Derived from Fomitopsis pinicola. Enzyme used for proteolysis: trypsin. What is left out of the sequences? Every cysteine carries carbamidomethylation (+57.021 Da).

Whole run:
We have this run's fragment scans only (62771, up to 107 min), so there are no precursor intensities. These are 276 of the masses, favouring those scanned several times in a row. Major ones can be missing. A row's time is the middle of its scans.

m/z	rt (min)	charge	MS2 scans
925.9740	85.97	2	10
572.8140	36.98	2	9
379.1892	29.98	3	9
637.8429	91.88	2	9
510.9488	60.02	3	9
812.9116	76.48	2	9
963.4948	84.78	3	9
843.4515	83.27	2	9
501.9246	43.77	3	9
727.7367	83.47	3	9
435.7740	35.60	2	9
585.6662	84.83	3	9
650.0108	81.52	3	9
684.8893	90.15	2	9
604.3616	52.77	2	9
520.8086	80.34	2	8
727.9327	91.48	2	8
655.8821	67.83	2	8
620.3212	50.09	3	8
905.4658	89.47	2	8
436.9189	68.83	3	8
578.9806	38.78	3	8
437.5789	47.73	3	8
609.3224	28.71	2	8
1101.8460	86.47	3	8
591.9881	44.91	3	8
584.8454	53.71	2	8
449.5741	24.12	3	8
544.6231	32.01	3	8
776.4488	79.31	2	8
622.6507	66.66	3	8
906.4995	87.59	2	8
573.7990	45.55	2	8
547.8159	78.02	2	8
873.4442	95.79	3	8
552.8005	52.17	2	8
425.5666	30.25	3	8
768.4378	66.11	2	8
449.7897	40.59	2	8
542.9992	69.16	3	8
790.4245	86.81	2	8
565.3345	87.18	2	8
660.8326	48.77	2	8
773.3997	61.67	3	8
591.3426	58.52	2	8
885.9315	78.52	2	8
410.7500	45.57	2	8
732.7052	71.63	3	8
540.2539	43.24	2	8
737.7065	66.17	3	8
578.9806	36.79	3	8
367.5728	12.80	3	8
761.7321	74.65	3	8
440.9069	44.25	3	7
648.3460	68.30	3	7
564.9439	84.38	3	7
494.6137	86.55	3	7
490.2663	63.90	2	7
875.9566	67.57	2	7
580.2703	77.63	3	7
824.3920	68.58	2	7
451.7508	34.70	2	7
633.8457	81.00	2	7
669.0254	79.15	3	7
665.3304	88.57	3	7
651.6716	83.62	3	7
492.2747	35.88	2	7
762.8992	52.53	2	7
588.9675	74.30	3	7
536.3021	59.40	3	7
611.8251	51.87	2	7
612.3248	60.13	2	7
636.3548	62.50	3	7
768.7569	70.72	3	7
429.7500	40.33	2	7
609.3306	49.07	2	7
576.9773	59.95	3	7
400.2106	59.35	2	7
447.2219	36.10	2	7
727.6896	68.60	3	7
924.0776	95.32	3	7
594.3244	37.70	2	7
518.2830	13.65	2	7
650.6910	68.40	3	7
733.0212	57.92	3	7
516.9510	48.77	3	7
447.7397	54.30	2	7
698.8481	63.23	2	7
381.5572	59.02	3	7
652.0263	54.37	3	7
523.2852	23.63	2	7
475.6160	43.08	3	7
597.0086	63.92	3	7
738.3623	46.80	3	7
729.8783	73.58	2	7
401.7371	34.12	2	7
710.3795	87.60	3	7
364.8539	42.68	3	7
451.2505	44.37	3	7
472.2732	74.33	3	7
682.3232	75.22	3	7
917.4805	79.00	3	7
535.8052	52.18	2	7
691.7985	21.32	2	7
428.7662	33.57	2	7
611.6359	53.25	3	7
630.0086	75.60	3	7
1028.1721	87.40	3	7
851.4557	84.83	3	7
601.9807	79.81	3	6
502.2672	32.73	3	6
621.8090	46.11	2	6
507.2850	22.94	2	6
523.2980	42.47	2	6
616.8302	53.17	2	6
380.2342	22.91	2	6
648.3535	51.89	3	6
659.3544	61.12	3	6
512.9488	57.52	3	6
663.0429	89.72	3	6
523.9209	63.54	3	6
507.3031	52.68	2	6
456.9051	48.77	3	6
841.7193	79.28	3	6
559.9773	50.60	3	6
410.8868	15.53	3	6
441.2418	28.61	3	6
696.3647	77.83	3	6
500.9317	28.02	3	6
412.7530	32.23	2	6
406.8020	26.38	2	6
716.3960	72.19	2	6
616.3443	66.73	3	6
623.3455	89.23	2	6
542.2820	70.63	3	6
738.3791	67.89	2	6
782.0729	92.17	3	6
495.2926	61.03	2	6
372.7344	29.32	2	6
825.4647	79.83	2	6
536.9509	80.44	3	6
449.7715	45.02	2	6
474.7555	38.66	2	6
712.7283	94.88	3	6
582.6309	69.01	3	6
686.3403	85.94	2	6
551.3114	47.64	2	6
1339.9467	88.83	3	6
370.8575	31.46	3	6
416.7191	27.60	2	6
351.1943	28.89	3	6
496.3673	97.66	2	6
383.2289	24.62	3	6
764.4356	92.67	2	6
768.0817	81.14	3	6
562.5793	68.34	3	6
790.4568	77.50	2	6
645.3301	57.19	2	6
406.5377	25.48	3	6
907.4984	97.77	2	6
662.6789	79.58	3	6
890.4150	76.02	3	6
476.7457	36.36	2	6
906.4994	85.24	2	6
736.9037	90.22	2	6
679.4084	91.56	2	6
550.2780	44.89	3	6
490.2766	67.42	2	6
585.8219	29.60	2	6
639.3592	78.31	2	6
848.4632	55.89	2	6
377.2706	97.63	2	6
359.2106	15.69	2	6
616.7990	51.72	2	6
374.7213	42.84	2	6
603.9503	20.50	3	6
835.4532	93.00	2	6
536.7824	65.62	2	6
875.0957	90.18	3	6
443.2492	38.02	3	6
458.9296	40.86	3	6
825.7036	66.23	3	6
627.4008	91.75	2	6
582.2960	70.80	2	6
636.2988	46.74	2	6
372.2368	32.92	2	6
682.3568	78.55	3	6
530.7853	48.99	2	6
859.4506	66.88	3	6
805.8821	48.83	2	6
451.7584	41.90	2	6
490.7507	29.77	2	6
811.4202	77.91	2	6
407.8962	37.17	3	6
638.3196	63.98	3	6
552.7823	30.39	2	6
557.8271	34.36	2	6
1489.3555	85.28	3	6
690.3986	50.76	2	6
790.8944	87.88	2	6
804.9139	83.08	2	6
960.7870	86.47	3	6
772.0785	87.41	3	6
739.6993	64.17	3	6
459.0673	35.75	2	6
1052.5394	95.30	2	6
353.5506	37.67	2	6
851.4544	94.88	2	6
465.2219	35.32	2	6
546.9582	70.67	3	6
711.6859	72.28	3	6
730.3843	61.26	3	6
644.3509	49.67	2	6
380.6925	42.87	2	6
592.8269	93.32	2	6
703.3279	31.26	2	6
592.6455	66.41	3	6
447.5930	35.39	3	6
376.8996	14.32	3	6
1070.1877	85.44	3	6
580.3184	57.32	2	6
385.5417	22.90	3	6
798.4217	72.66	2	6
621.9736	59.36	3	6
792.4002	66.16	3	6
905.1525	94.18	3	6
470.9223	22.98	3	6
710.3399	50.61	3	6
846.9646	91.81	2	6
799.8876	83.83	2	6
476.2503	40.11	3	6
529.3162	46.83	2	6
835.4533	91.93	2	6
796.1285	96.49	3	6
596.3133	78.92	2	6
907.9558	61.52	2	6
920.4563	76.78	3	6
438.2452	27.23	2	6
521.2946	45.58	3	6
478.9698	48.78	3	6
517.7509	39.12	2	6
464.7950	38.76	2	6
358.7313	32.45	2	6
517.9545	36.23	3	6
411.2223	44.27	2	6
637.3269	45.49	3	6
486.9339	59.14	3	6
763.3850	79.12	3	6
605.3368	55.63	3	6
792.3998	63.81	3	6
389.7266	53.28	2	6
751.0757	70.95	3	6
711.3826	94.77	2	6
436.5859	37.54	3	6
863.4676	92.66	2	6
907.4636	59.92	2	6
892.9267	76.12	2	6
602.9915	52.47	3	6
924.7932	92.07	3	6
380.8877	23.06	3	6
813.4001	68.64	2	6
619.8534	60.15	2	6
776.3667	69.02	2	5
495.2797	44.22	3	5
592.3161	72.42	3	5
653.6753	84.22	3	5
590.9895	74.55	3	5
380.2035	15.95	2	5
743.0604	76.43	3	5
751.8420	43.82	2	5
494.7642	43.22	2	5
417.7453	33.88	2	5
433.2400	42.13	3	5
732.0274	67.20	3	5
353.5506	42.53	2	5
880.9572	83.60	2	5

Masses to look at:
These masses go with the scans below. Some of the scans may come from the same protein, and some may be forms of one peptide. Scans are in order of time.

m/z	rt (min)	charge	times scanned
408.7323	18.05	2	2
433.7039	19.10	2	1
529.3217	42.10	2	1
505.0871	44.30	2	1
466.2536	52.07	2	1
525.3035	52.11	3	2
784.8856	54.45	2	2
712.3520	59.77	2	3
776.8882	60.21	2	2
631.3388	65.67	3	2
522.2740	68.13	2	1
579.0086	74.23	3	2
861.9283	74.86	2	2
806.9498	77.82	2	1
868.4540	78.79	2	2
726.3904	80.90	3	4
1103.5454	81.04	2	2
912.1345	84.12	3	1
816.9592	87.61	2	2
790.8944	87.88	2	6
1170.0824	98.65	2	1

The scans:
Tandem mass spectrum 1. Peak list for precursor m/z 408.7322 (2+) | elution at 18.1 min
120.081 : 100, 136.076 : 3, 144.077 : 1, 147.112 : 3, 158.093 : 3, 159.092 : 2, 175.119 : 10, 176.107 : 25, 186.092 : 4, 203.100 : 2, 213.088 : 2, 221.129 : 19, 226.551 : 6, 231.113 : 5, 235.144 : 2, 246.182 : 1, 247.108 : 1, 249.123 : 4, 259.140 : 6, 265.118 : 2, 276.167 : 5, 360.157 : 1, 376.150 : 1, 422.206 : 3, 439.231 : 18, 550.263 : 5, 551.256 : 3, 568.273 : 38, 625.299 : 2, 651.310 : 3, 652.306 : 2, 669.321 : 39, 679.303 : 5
First choice: unidentified

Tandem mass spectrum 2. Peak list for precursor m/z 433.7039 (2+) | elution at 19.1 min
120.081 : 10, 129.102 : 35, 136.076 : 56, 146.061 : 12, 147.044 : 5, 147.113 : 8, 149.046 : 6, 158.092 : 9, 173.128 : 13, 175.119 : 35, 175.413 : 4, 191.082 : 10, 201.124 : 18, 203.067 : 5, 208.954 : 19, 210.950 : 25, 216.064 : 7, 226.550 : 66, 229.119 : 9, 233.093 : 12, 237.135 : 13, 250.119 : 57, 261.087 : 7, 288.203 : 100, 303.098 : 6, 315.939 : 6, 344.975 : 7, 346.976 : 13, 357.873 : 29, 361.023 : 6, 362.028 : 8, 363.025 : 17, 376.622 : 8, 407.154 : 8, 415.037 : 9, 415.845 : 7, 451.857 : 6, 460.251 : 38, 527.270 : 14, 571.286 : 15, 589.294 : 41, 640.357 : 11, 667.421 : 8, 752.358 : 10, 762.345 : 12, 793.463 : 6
First choice: NYEGDLR [confident, 99%]
Source protein: Importin N-terminal domain-containing protein (FOMPIDRAFT_154393, S8FSV2, Fomitopsis schrenkii)
Assigned peaks:
136.08,immonium Y
158.09,y1-NH3
175.12,y1
201.12,internal-DL-CO
229.12,internal-DL
250.12,a2
261.09,b2-NH3
288.20,y2
407.15,b3
460.25,y4
571.29,y5-H2O
589.29,y5
752.36,y6

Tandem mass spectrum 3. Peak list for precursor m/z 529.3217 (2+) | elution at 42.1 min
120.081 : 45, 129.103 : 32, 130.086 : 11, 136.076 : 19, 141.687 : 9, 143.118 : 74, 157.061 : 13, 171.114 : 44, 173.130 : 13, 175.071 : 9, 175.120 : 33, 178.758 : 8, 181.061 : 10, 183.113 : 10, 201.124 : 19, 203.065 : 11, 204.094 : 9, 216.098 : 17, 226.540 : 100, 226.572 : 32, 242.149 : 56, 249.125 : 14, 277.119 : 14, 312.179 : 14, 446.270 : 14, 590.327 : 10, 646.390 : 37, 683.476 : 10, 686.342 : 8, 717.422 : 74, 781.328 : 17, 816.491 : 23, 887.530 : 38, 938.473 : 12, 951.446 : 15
First choice: AVAVATVSALR [confident, 99%]
Source protein: Calcium permease (DAEQUDRAFT_702832, A0A165TRT8, Daedalea quercina)
Assigned peaks:
143.12,a2
171.11,b2
173.13,internal-TV-CO
175.12,y1
183.11,internal-TV-H2O
201.12,internal-TV
242.15,b3
446.27,y4
646.39,y6
717.42,y7
816.49,y8
887.53,y9

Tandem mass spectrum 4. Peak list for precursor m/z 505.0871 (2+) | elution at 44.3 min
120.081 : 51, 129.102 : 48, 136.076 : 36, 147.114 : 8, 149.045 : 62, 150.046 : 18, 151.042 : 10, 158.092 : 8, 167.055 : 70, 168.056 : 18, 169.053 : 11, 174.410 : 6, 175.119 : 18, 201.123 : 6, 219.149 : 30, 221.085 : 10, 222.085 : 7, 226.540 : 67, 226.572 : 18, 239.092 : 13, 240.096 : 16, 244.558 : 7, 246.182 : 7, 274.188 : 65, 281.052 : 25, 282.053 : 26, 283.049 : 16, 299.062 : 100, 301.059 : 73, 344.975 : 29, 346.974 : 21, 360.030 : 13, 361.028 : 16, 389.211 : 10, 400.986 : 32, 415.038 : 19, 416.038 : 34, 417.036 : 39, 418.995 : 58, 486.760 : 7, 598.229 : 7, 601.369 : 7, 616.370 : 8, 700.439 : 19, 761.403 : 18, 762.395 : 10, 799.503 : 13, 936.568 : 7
First choice: unknown

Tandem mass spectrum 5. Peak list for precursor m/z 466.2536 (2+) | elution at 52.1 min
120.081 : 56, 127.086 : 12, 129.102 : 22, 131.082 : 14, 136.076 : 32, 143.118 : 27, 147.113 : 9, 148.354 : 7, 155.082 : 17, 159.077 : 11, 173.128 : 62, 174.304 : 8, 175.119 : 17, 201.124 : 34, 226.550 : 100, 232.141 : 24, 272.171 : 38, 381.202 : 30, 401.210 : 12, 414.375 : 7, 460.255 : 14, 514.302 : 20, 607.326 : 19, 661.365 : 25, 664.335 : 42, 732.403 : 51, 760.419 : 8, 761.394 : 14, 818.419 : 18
First choice: IGPGFLDGR [confident, 99%]
Source protein: Importin N-terminal domain-containing protein (FOMPIDRAFT_154393, S8FSV2, Fomitopsis schrenkii)
Assigned peaks:
120.08,immonium F
143.12,a2
175.12,y1
232.14,y2
381.20,y7++
460.26,y4
607.33,y5
664.34,y6
761.39,y7
818.42,y8

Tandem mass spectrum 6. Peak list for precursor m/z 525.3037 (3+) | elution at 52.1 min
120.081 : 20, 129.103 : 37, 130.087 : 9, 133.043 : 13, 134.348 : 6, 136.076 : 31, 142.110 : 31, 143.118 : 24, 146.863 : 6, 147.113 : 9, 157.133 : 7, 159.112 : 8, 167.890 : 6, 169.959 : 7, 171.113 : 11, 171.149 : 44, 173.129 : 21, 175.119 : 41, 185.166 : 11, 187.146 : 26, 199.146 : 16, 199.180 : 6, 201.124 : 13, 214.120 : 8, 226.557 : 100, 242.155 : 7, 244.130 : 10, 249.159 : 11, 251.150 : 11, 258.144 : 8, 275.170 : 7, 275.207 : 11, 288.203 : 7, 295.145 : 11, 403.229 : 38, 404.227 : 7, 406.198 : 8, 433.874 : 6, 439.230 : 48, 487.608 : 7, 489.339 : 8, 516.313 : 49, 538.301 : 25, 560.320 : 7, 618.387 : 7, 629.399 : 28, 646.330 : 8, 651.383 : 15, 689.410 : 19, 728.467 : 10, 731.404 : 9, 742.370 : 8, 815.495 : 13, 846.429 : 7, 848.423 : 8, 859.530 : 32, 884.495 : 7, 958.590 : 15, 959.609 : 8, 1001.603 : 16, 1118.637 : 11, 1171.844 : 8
First choice: VVSGLCVGLAETIKK [confident, 99%]
Source protein: Importin N-terminal domain-containing protein (FOMPIDRAFT_154393, S8FSV2, Fomitopsis schrenkii)
Assigned peaks:
129.10,y1-H2O
130.09,y1-NH3
133.04,immonium C(cam)
147.11,y1
171.15,a2
199.15,b2
275.21,y2
489.34,y4
618.39,y5
689.41,y6
859.53,y8
958.59,y9
1118.64,y10

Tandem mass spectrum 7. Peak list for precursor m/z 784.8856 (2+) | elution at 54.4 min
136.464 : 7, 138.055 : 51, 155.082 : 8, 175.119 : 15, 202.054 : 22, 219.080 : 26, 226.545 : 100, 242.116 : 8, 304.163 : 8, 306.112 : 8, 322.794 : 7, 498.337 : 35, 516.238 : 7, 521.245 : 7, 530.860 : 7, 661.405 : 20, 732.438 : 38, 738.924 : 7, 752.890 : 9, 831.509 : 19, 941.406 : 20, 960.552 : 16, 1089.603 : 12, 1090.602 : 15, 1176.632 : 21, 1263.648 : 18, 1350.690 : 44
First choice: AM[Oxidation]SSSEEVAYPILR [confident, 99%]
Source protein: Dolichyl-diphosphooligosaccharide--protein glycosyltransferase subunit STT3 (FOMPIDRAFT_159423, S8FSA4, Fomitopsis schrenkii)
Assigned peaks:
155.08,b2-CH4SO
175.12,y1
219.08,b2
306.11,b3
498.34,y4
661.41,y5
732.44,y6
752.89,precursor-CH4SO++
831.51,y7
960.55,y8
1089.60,y9
1090.60,y9 iso1
1176.63,y10
1263.65,y11
1350.69,y12

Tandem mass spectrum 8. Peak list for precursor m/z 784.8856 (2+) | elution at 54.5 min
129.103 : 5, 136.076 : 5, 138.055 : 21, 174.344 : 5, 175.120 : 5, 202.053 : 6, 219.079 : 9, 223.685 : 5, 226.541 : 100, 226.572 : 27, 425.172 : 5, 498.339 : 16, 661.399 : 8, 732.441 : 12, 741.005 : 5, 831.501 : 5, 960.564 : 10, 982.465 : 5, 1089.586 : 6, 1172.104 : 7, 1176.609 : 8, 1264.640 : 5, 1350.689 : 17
The same precursor as scan 7 and at about the same time. The peaks in common include scan 7's y4, y5, y6, y7, y8, y9, y10 and y12.
First choice: AM[Oxidation]SSSEEVAYPILR [confident, 99%]
Source protein: Dolichyl-diphosphooligosaccharide--protein glycosyltransferase subunit STT3 (FOMPIDRAFT_159423, S8FSA4, Fomitopsis schrenkii)
Assigned peaks:
136.08,immonium Y
175.12,y1
219.08,b2
498.34,y4
661.40,y5
732.44,y6
831.50,y7
960.56,y8
1089.59,y9
1176.61,y10
1350.69,y12

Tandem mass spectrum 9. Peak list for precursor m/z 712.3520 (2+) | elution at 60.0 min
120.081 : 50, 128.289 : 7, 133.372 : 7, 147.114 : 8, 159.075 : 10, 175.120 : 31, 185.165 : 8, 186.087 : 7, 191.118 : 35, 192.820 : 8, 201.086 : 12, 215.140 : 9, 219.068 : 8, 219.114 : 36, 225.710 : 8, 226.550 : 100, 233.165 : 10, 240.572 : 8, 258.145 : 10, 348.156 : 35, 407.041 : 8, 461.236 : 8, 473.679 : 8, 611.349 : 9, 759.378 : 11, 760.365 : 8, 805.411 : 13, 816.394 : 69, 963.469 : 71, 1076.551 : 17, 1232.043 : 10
First choice: FAELFGGNQAVDR [confident, 99%]
Source protein: Dolichyl-diphosphooligosaccharide--protein glycosyltransferase subunit STT3 (FOMPIDRAFT_159423, S8FSA4, Fomitopsis schrenkii)
Assigned peaks:
120.08,immonium F
175.12,y1
191.12,a2
201.09,internal-AE
219.11,b2
348.16,b3
461.24,b4
759.38,y7
816.39,y8
963.47,y9
1076.55,y10

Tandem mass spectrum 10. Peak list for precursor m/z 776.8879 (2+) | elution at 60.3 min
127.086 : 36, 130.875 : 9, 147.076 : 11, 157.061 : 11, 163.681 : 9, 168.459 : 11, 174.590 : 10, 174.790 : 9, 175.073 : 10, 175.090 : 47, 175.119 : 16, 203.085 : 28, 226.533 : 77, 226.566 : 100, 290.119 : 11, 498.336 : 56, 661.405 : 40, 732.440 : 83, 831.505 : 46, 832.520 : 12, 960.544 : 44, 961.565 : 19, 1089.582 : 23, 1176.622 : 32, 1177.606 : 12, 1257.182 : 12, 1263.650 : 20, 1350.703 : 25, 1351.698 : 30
Against scan 7, this peptide measures about 16.00 Da lighter. The peaks in common include that scan's y5, y6, y7, y8, y9, y10, y11 and y12. Moved by the same mass: scan 7's b2 to 203.09, b3 to 290.12.
First choice: AMSSSEEVAYPILR [confident, 99%]
Source protein: Dolichyl-diphosphooligosaccharide--protein glycosyltransferase subunit STT3 (FOMPIDRAFT_159423, S8FSA4, Fomitopsis schrenkii)
Assigned peaks:
175.09,a2
175.12,y1
203.09,b2
290.12,b3
498.34,y4
661.41,y5
732.44,y6
831.51,y7
960.54,y8
1089.58,y9
1176.62,y10
1263.65,y11
1350.70,y12
1351.70,y12 iso1

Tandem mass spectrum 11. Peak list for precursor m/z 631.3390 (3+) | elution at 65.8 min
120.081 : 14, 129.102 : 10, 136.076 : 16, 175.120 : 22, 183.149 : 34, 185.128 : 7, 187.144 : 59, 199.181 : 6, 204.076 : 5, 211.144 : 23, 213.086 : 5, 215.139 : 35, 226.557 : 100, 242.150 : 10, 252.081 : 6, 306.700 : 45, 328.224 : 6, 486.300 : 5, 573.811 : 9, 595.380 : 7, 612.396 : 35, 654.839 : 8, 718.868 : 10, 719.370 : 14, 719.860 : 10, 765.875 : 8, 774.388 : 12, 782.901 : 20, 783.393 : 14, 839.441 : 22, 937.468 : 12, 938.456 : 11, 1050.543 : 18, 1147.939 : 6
First choice: TLIQQYFSSPDPALRR [probable, 90%]
Source protein: Importin N-terminal domain-containing protein (FOMPIDRAFT_154393, S8FSV2, Fomitopsis schrenkii)
Assigned peaks:
120.08,immonium F
136.08,immonium Y
175.12,y1
185.13,internal-AL
187.14,a2
213.09,internal-PD
215.14,b2
242.15,internal-IQ
306.70,y5++
328.22,b3
612.40,y5
654.84,y11++
718.87,y12++
719.37,y12++ iso1
774.39,y13-NH3++
782.90,y13++
839.44,y14++

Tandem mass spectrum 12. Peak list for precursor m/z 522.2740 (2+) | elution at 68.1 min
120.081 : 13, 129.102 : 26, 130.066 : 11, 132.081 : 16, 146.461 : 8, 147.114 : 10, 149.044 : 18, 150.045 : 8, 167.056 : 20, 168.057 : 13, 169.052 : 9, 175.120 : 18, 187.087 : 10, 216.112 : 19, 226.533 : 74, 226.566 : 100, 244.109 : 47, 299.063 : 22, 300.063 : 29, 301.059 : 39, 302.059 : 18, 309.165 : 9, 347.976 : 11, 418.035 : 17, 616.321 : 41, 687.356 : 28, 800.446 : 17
First choice: GWIAPWTGR [confident, 99%]
Source protein: Dolichyl-diphosphooligosaccharide--protein glycosyltransferase subunit STT3 (FOMPIDRAFT_159423, S8FSA4, Fomitopsis schrenkii)
Assigned peaks:
175.12,y1
216.11,a2
244.11,b2
616.32,y5
687.36,y6
800.45,y7

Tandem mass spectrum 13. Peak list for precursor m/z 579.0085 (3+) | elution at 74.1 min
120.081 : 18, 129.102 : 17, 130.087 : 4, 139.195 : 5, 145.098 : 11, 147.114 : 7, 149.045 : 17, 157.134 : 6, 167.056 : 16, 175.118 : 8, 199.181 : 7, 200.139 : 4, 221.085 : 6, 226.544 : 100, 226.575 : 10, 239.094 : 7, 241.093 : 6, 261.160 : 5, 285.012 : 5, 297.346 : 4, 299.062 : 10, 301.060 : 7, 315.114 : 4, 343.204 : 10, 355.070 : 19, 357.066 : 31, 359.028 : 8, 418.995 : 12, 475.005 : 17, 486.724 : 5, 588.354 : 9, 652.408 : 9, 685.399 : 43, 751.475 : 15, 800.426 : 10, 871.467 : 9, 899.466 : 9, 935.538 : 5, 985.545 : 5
First choice: AKLPELVLADPSNLVR [confident, 99%]
Source protein: Importin N-terminal domain-containing protein (FOMPIDRAFT_154393, S8FSV2, Fomitopsis schrenkii)
Assigned peaks:
175.12,y1
200.14,b2
261.16,b5-H2O++
343.20,y6++
588.35,y5
652.41,b6
685.40,y6
751.48,b7
800.43,y7
871.47,y8

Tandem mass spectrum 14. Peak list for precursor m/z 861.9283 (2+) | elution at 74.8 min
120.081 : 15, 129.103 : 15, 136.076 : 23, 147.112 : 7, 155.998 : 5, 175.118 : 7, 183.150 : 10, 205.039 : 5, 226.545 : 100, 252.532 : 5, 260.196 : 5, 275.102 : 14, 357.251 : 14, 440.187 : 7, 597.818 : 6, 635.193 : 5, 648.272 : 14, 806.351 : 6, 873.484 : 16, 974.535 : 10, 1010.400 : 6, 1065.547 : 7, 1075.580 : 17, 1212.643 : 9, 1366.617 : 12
First choice: unassigned

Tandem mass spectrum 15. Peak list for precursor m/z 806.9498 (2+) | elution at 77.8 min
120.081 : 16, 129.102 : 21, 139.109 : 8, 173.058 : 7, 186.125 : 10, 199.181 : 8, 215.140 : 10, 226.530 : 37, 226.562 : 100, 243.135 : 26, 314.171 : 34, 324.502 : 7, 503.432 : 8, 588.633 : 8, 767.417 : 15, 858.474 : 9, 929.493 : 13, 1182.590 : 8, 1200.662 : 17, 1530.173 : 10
First choice: LEAVGTIANQILDQK [probable, 90%]
Source protein: Importin N-terminal domain-containing protein (FOMPIDRAFT_154393, S8FSV2, Fomitopsis schrenkii)
Assigned peaks:
129.10,y1-H2O
215.14,a2
243.14,b2
314.17,b3
858.47,y7
929.49,y8
1200.66,y11

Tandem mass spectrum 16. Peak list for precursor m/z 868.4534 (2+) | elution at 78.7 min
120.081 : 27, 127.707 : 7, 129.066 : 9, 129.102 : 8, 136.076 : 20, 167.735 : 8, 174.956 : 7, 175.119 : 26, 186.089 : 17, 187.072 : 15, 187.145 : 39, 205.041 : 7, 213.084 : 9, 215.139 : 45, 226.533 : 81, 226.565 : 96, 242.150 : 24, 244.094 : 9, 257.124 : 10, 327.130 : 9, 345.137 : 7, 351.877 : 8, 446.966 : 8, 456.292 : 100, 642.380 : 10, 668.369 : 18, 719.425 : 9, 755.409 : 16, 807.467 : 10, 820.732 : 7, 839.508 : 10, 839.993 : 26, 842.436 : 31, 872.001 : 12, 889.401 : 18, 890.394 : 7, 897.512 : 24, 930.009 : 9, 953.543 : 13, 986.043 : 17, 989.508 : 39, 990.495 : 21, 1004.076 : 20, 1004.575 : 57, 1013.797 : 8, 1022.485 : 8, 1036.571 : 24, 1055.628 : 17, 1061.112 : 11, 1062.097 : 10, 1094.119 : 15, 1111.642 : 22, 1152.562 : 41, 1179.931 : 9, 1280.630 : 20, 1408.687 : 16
Against scan 11, the neutral mass is about 156.10 Da lighter. Recurring here: scan 11's b2 and y1. Moved by the same mass: scan 11's y5 to 456.29 (y4 here).
First choice: TLIQQYFSSPDPALR [confident, 99%]
Source protein: Importin N-terminal domain-containing protein (FOMPIDRAFT_154393, S8FSV2, Fomitopsis schrenkii)
Assigned peaks:
120.08,immonium F
136.08,immonium Y
175.12,y1
187.15,a2
215.14,b2
456.29,y4
668.37,y6
755.41,y7
842.44,y8
989.51,y9
1152.56,y10
1280.63,b11
1408.69,y12

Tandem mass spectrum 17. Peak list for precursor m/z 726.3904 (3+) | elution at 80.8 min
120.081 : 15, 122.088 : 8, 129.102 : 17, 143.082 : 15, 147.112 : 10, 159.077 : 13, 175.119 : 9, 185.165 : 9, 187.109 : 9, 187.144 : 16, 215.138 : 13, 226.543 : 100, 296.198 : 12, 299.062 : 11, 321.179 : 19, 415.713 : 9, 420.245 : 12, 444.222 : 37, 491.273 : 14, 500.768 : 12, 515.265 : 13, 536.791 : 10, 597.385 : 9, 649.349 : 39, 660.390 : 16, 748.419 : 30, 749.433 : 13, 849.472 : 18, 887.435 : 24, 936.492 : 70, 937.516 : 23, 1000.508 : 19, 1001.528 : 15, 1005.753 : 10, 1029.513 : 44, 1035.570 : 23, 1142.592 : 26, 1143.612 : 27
First choice: AAPAAHAGPLDGLVSTVSAAVSSK [probable, 90%]
Source protein: Dolichyl-diphosphooligosaccharide--protein glycosyltransferase subunit STT3 (FOMPIDRAFT_159423, S8FSA4, Fomitopsis schrenkii)
Assigned peaks:
129.10,y1-H2O
143.08,b2
147.11,y1
159.08,internal-SA
187.11,internal-VS
321.18,y3
420.25,y4
491.27,y5
515.27,b12++
649.35,y7
748.42,y8
849.47,y9
936.49,y10
1029.51,b12
1035.57,y11
1142.59,b13

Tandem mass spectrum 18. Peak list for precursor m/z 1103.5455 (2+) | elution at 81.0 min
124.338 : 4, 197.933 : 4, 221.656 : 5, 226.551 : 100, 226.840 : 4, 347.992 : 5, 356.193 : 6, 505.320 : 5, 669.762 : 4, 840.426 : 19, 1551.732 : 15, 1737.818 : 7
First choice: IAQGVWPDEIQEPNYFTAK [possible, 60%]; or another sequence or form [possible, 40%]
Source protein: Dolichyl-diphosphooligosaccharide--protein glycosyltransferase subunit STT3 (FOMPIDRAFT_159423, S8FSA4, Fomitopsis schrenkii), if the peptide is right
Assigned peaks:
356.19,internal-AQGV
840.43,y7
1551.73,y13
1737.82,y14

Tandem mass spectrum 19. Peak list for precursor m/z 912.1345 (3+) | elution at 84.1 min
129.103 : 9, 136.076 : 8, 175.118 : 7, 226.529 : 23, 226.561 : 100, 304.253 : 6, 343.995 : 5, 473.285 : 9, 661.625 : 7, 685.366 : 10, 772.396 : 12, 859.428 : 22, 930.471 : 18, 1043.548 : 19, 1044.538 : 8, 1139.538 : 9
First choice: EYYKNPACIPALASIIASSPDQAVR [probable, 90%]
Source protein: Importin N-terminal domain-containing protein (FOMPIDRAFT_154393, S8FSV2, Fomitopsis schrenkii)
Assigned peaks:
136.08,immonium Y
175.12,y1
473.29,y4
685.37,y6
772.40,y7
859.43,y8
930.47,y9
1043.55,y10
1139.54,b9

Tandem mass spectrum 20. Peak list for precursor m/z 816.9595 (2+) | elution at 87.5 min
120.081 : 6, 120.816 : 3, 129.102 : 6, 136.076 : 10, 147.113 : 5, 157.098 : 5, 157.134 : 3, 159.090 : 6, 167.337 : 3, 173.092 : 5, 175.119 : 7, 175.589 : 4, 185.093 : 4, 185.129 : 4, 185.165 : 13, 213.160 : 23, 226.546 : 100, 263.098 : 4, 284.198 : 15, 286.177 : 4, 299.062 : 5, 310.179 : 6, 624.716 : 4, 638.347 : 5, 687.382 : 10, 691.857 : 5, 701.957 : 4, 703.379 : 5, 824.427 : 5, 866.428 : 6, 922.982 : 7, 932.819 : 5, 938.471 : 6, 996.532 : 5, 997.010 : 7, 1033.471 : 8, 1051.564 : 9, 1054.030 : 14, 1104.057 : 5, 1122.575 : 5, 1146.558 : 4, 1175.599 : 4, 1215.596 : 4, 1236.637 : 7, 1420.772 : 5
First choice: VLALNALNWTVQYK [confident, 99%]
Source protein: Importin N-terminal domain-containing protein (FOMPIDRAFT_154393, S8FSV2, Fomitopsis schrenkii)
Assigned peaks:
129.10,y1-H2O
136.08,immonium Y
147.11,y1
159.09,immonium W
185.17,a2
213.16,b2
284.20,b3
310.18,y2
638.35,y5
824.43,y6
938.47,y7
1051.56,y8
1122.58,y9
1236.64,y10
1420.77,y12

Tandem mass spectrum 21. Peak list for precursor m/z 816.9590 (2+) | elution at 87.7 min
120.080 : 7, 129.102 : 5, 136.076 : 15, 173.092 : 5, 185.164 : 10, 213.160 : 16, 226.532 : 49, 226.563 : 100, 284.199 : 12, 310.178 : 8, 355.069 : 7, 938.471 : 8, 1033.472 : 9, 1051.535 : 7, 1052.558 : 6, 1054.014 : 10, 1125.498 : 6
Same precursor as scan 20 and at about the same time. Shared peaks include that scan's b2, b3, y2 and y7.
First choice: VLALNALNWTVQYK [probable, 90%]
Source protein: Importin N-terminal domain-containing protein (FOMPIDRAFT_154393, S8FSV2, Fomitopsis schrenkii)
Assigned peaks:
129.10,y1-H2O
136.08,immonium Y
185.16,a2
213.16,b2
284.20,b3
310.18,y2
938.47,y7

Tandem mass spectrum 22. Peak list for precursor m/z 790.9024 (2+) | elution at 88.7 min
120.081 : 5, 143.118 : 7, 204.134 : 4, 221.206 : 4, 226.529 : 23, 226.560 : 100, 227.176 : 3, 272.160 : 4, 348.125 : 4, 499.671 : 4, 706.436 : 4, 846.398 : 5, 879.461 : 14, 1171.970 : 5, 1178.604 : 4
First choice: GITMDAIGTFAEAVGK [probable, 90%]
Source protein: Importin N-terminal domain-containing protein (FOMPIDRAFT_154393, S8FSV2, Fomitopsis schrenkii)
Assigned peaks:
120.08,immonium F
143.12,a2
204.13,y2
272.16,b3
879.46,y9
1178.60,y12

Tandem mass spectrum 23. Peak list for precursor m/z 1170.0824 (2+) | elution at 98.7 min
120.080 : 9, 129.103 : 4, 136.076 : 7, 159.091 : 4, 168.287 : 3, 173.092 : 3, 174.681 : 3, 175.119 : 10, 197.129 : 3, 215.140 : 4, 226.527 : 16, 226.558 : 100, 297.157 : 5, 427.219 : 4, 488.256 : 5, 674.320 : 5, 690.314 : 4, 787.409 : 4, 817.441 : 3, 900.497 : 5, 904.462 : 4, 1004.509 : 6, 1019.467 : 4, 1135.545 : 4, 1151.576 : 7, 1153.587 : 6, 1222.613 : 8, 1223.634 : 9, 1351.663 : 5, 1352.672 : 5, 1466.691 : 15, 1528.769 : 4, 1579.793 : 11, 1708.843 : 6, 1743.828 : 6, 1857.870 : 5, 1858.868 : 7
First choice: IGPTLDYLDEAFTSENWIVR [probable, 90%]
Source protein: Dolichyl-diphosphooligosaccharide--protein glycosyltransferase subunit STT3 (FOMPIDRAFT_159423, S8FSA4, Fomitopsis schrenkii)
Assigned peaks:
120.08,immonium F
136.08,immonium Y
159.09,immonium W
175.12,y1
427.22,internal-PTLD
1004.51,y8
1151.58,y9
1222.61,y10
1351.66,y11
1352.67,y11 iso1
1466.69,y12
1579.79,y13
1857.87,y15
1858.87,y15 iso1

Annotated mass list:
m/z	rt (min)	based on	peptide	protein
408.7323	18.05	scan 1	not assigned	-
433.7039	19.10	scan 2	NYEGDLR	Importin N-terminal domain-containing protein (S8FSV2)
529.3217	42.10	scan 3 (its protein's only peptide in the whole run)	AVAVATVSALR	Calcium permease (A0A165TRT8) (rests on one peptide)
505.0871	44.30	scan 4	not assigned	-
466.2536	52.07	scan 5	IGPGFLDGR	Importin N-terminal domain-containing protein (S8FSV2)
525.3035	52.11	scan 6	VVSGLCVGLAETIKK	Importin N-terminal domain-containing protein (S8FSV2)
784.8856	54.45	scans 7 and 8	AM[Oxidation]SSSEEVAYPILR	Dolichyl-diphosphooligosaccharide--protein glycosyltransferase subunit STT3 (S8FSA4)
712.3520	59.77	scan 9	FAELFGGNQAVDR	Dolichyl-diphosphooligosaccharide--protein glycosyltransferase subunit STT3 (S8FSA4)
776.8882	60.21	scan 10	AMSSSEEVAYPILR	Dolichyl-diphosphooligosaccharide--protein glycosyltransferase subunit STT3 (S8FSA4)
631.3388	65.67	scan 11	TLIQQYFSSPDPALRR	Importin N-terminal domain-containing protein (S8FSV2)
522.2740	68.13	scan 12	GWIAPWTGR	Dolichyl-diphosphooligosaccharide--protein glycosyltransferase subunit STT3 (S8FSA4)
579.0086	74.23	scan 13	AKLPELVLADPSNLVR	Importin N-terminal domain-containing protein (S8FSV2)
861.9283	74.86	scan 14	not assigned	-
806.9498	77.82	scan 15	LEAVGTIANQILDQK	Importin N-terminal domain-containing protein (S8FSV2)
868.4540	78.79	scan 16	TLIQQYFSSPDPALR	Importin N-terminal domain-containing protein (S8FSV2)
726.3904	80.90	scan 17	AAPAAHAGPLDGLVSTVSAAVSSK	Dolichyl-diphosphooligosaccharide--protein glycosyltransferase subunit STT3 (S8FSA4)
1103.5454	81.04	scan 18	IAQGVWPDEIQEPNYFTAK (uncertain)	Dolichyl-diphosphooligosaccharide--protein glycosyltransferase subunit STT3 (S8FSA4), if the peptide is right
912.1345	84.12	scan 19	EYYKNPACIPALASIIASSPDQAVR	Importin N-terminal domain-containing protein (S8FSV2)
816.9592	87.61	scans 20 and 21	VLALNALNWTVQYK	Importin N-terminal domain-containing protein (S8FSV2)
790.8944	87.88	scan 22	GITMDAIGTFAEAVGK	Importin N-terminal domain-containing protein (S8FSV2)
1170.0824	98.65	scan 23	IGPTLDYLDEAFTSENWIVR	Dolichyl-diphosphooligosaccharide--protein glycosyltransferase subunit STT3 (S8FSA4)

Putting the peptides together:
- Scans 2, 5, 6, 11, 13, 15, 16, 19, 20, 21 and 22: 10 peptides of Importin N-terminal domain-containing protein (FOMPIDRAFT_154393, S8FSV2, Fomitopsis schrenkii). These scans cover residues 34-58, 90-105, 271-291, 351-366, 532-547 and 772-810 of its 1083 residues.
- Scans 7, 8, 9, 10, 12, 17 and 23: 5 peptides of Dolichyl-diphosphooligosaccharide--protein glycosyltransferase subunit STT3 (FOMPIDRAFT_159423, S8FSA4, Fomitopsis schrenkii). These scans cover residues 326-334, 478-501, 616-629, 704-716 and 725-744 of its 783 residues. Scan 18 may belong here too.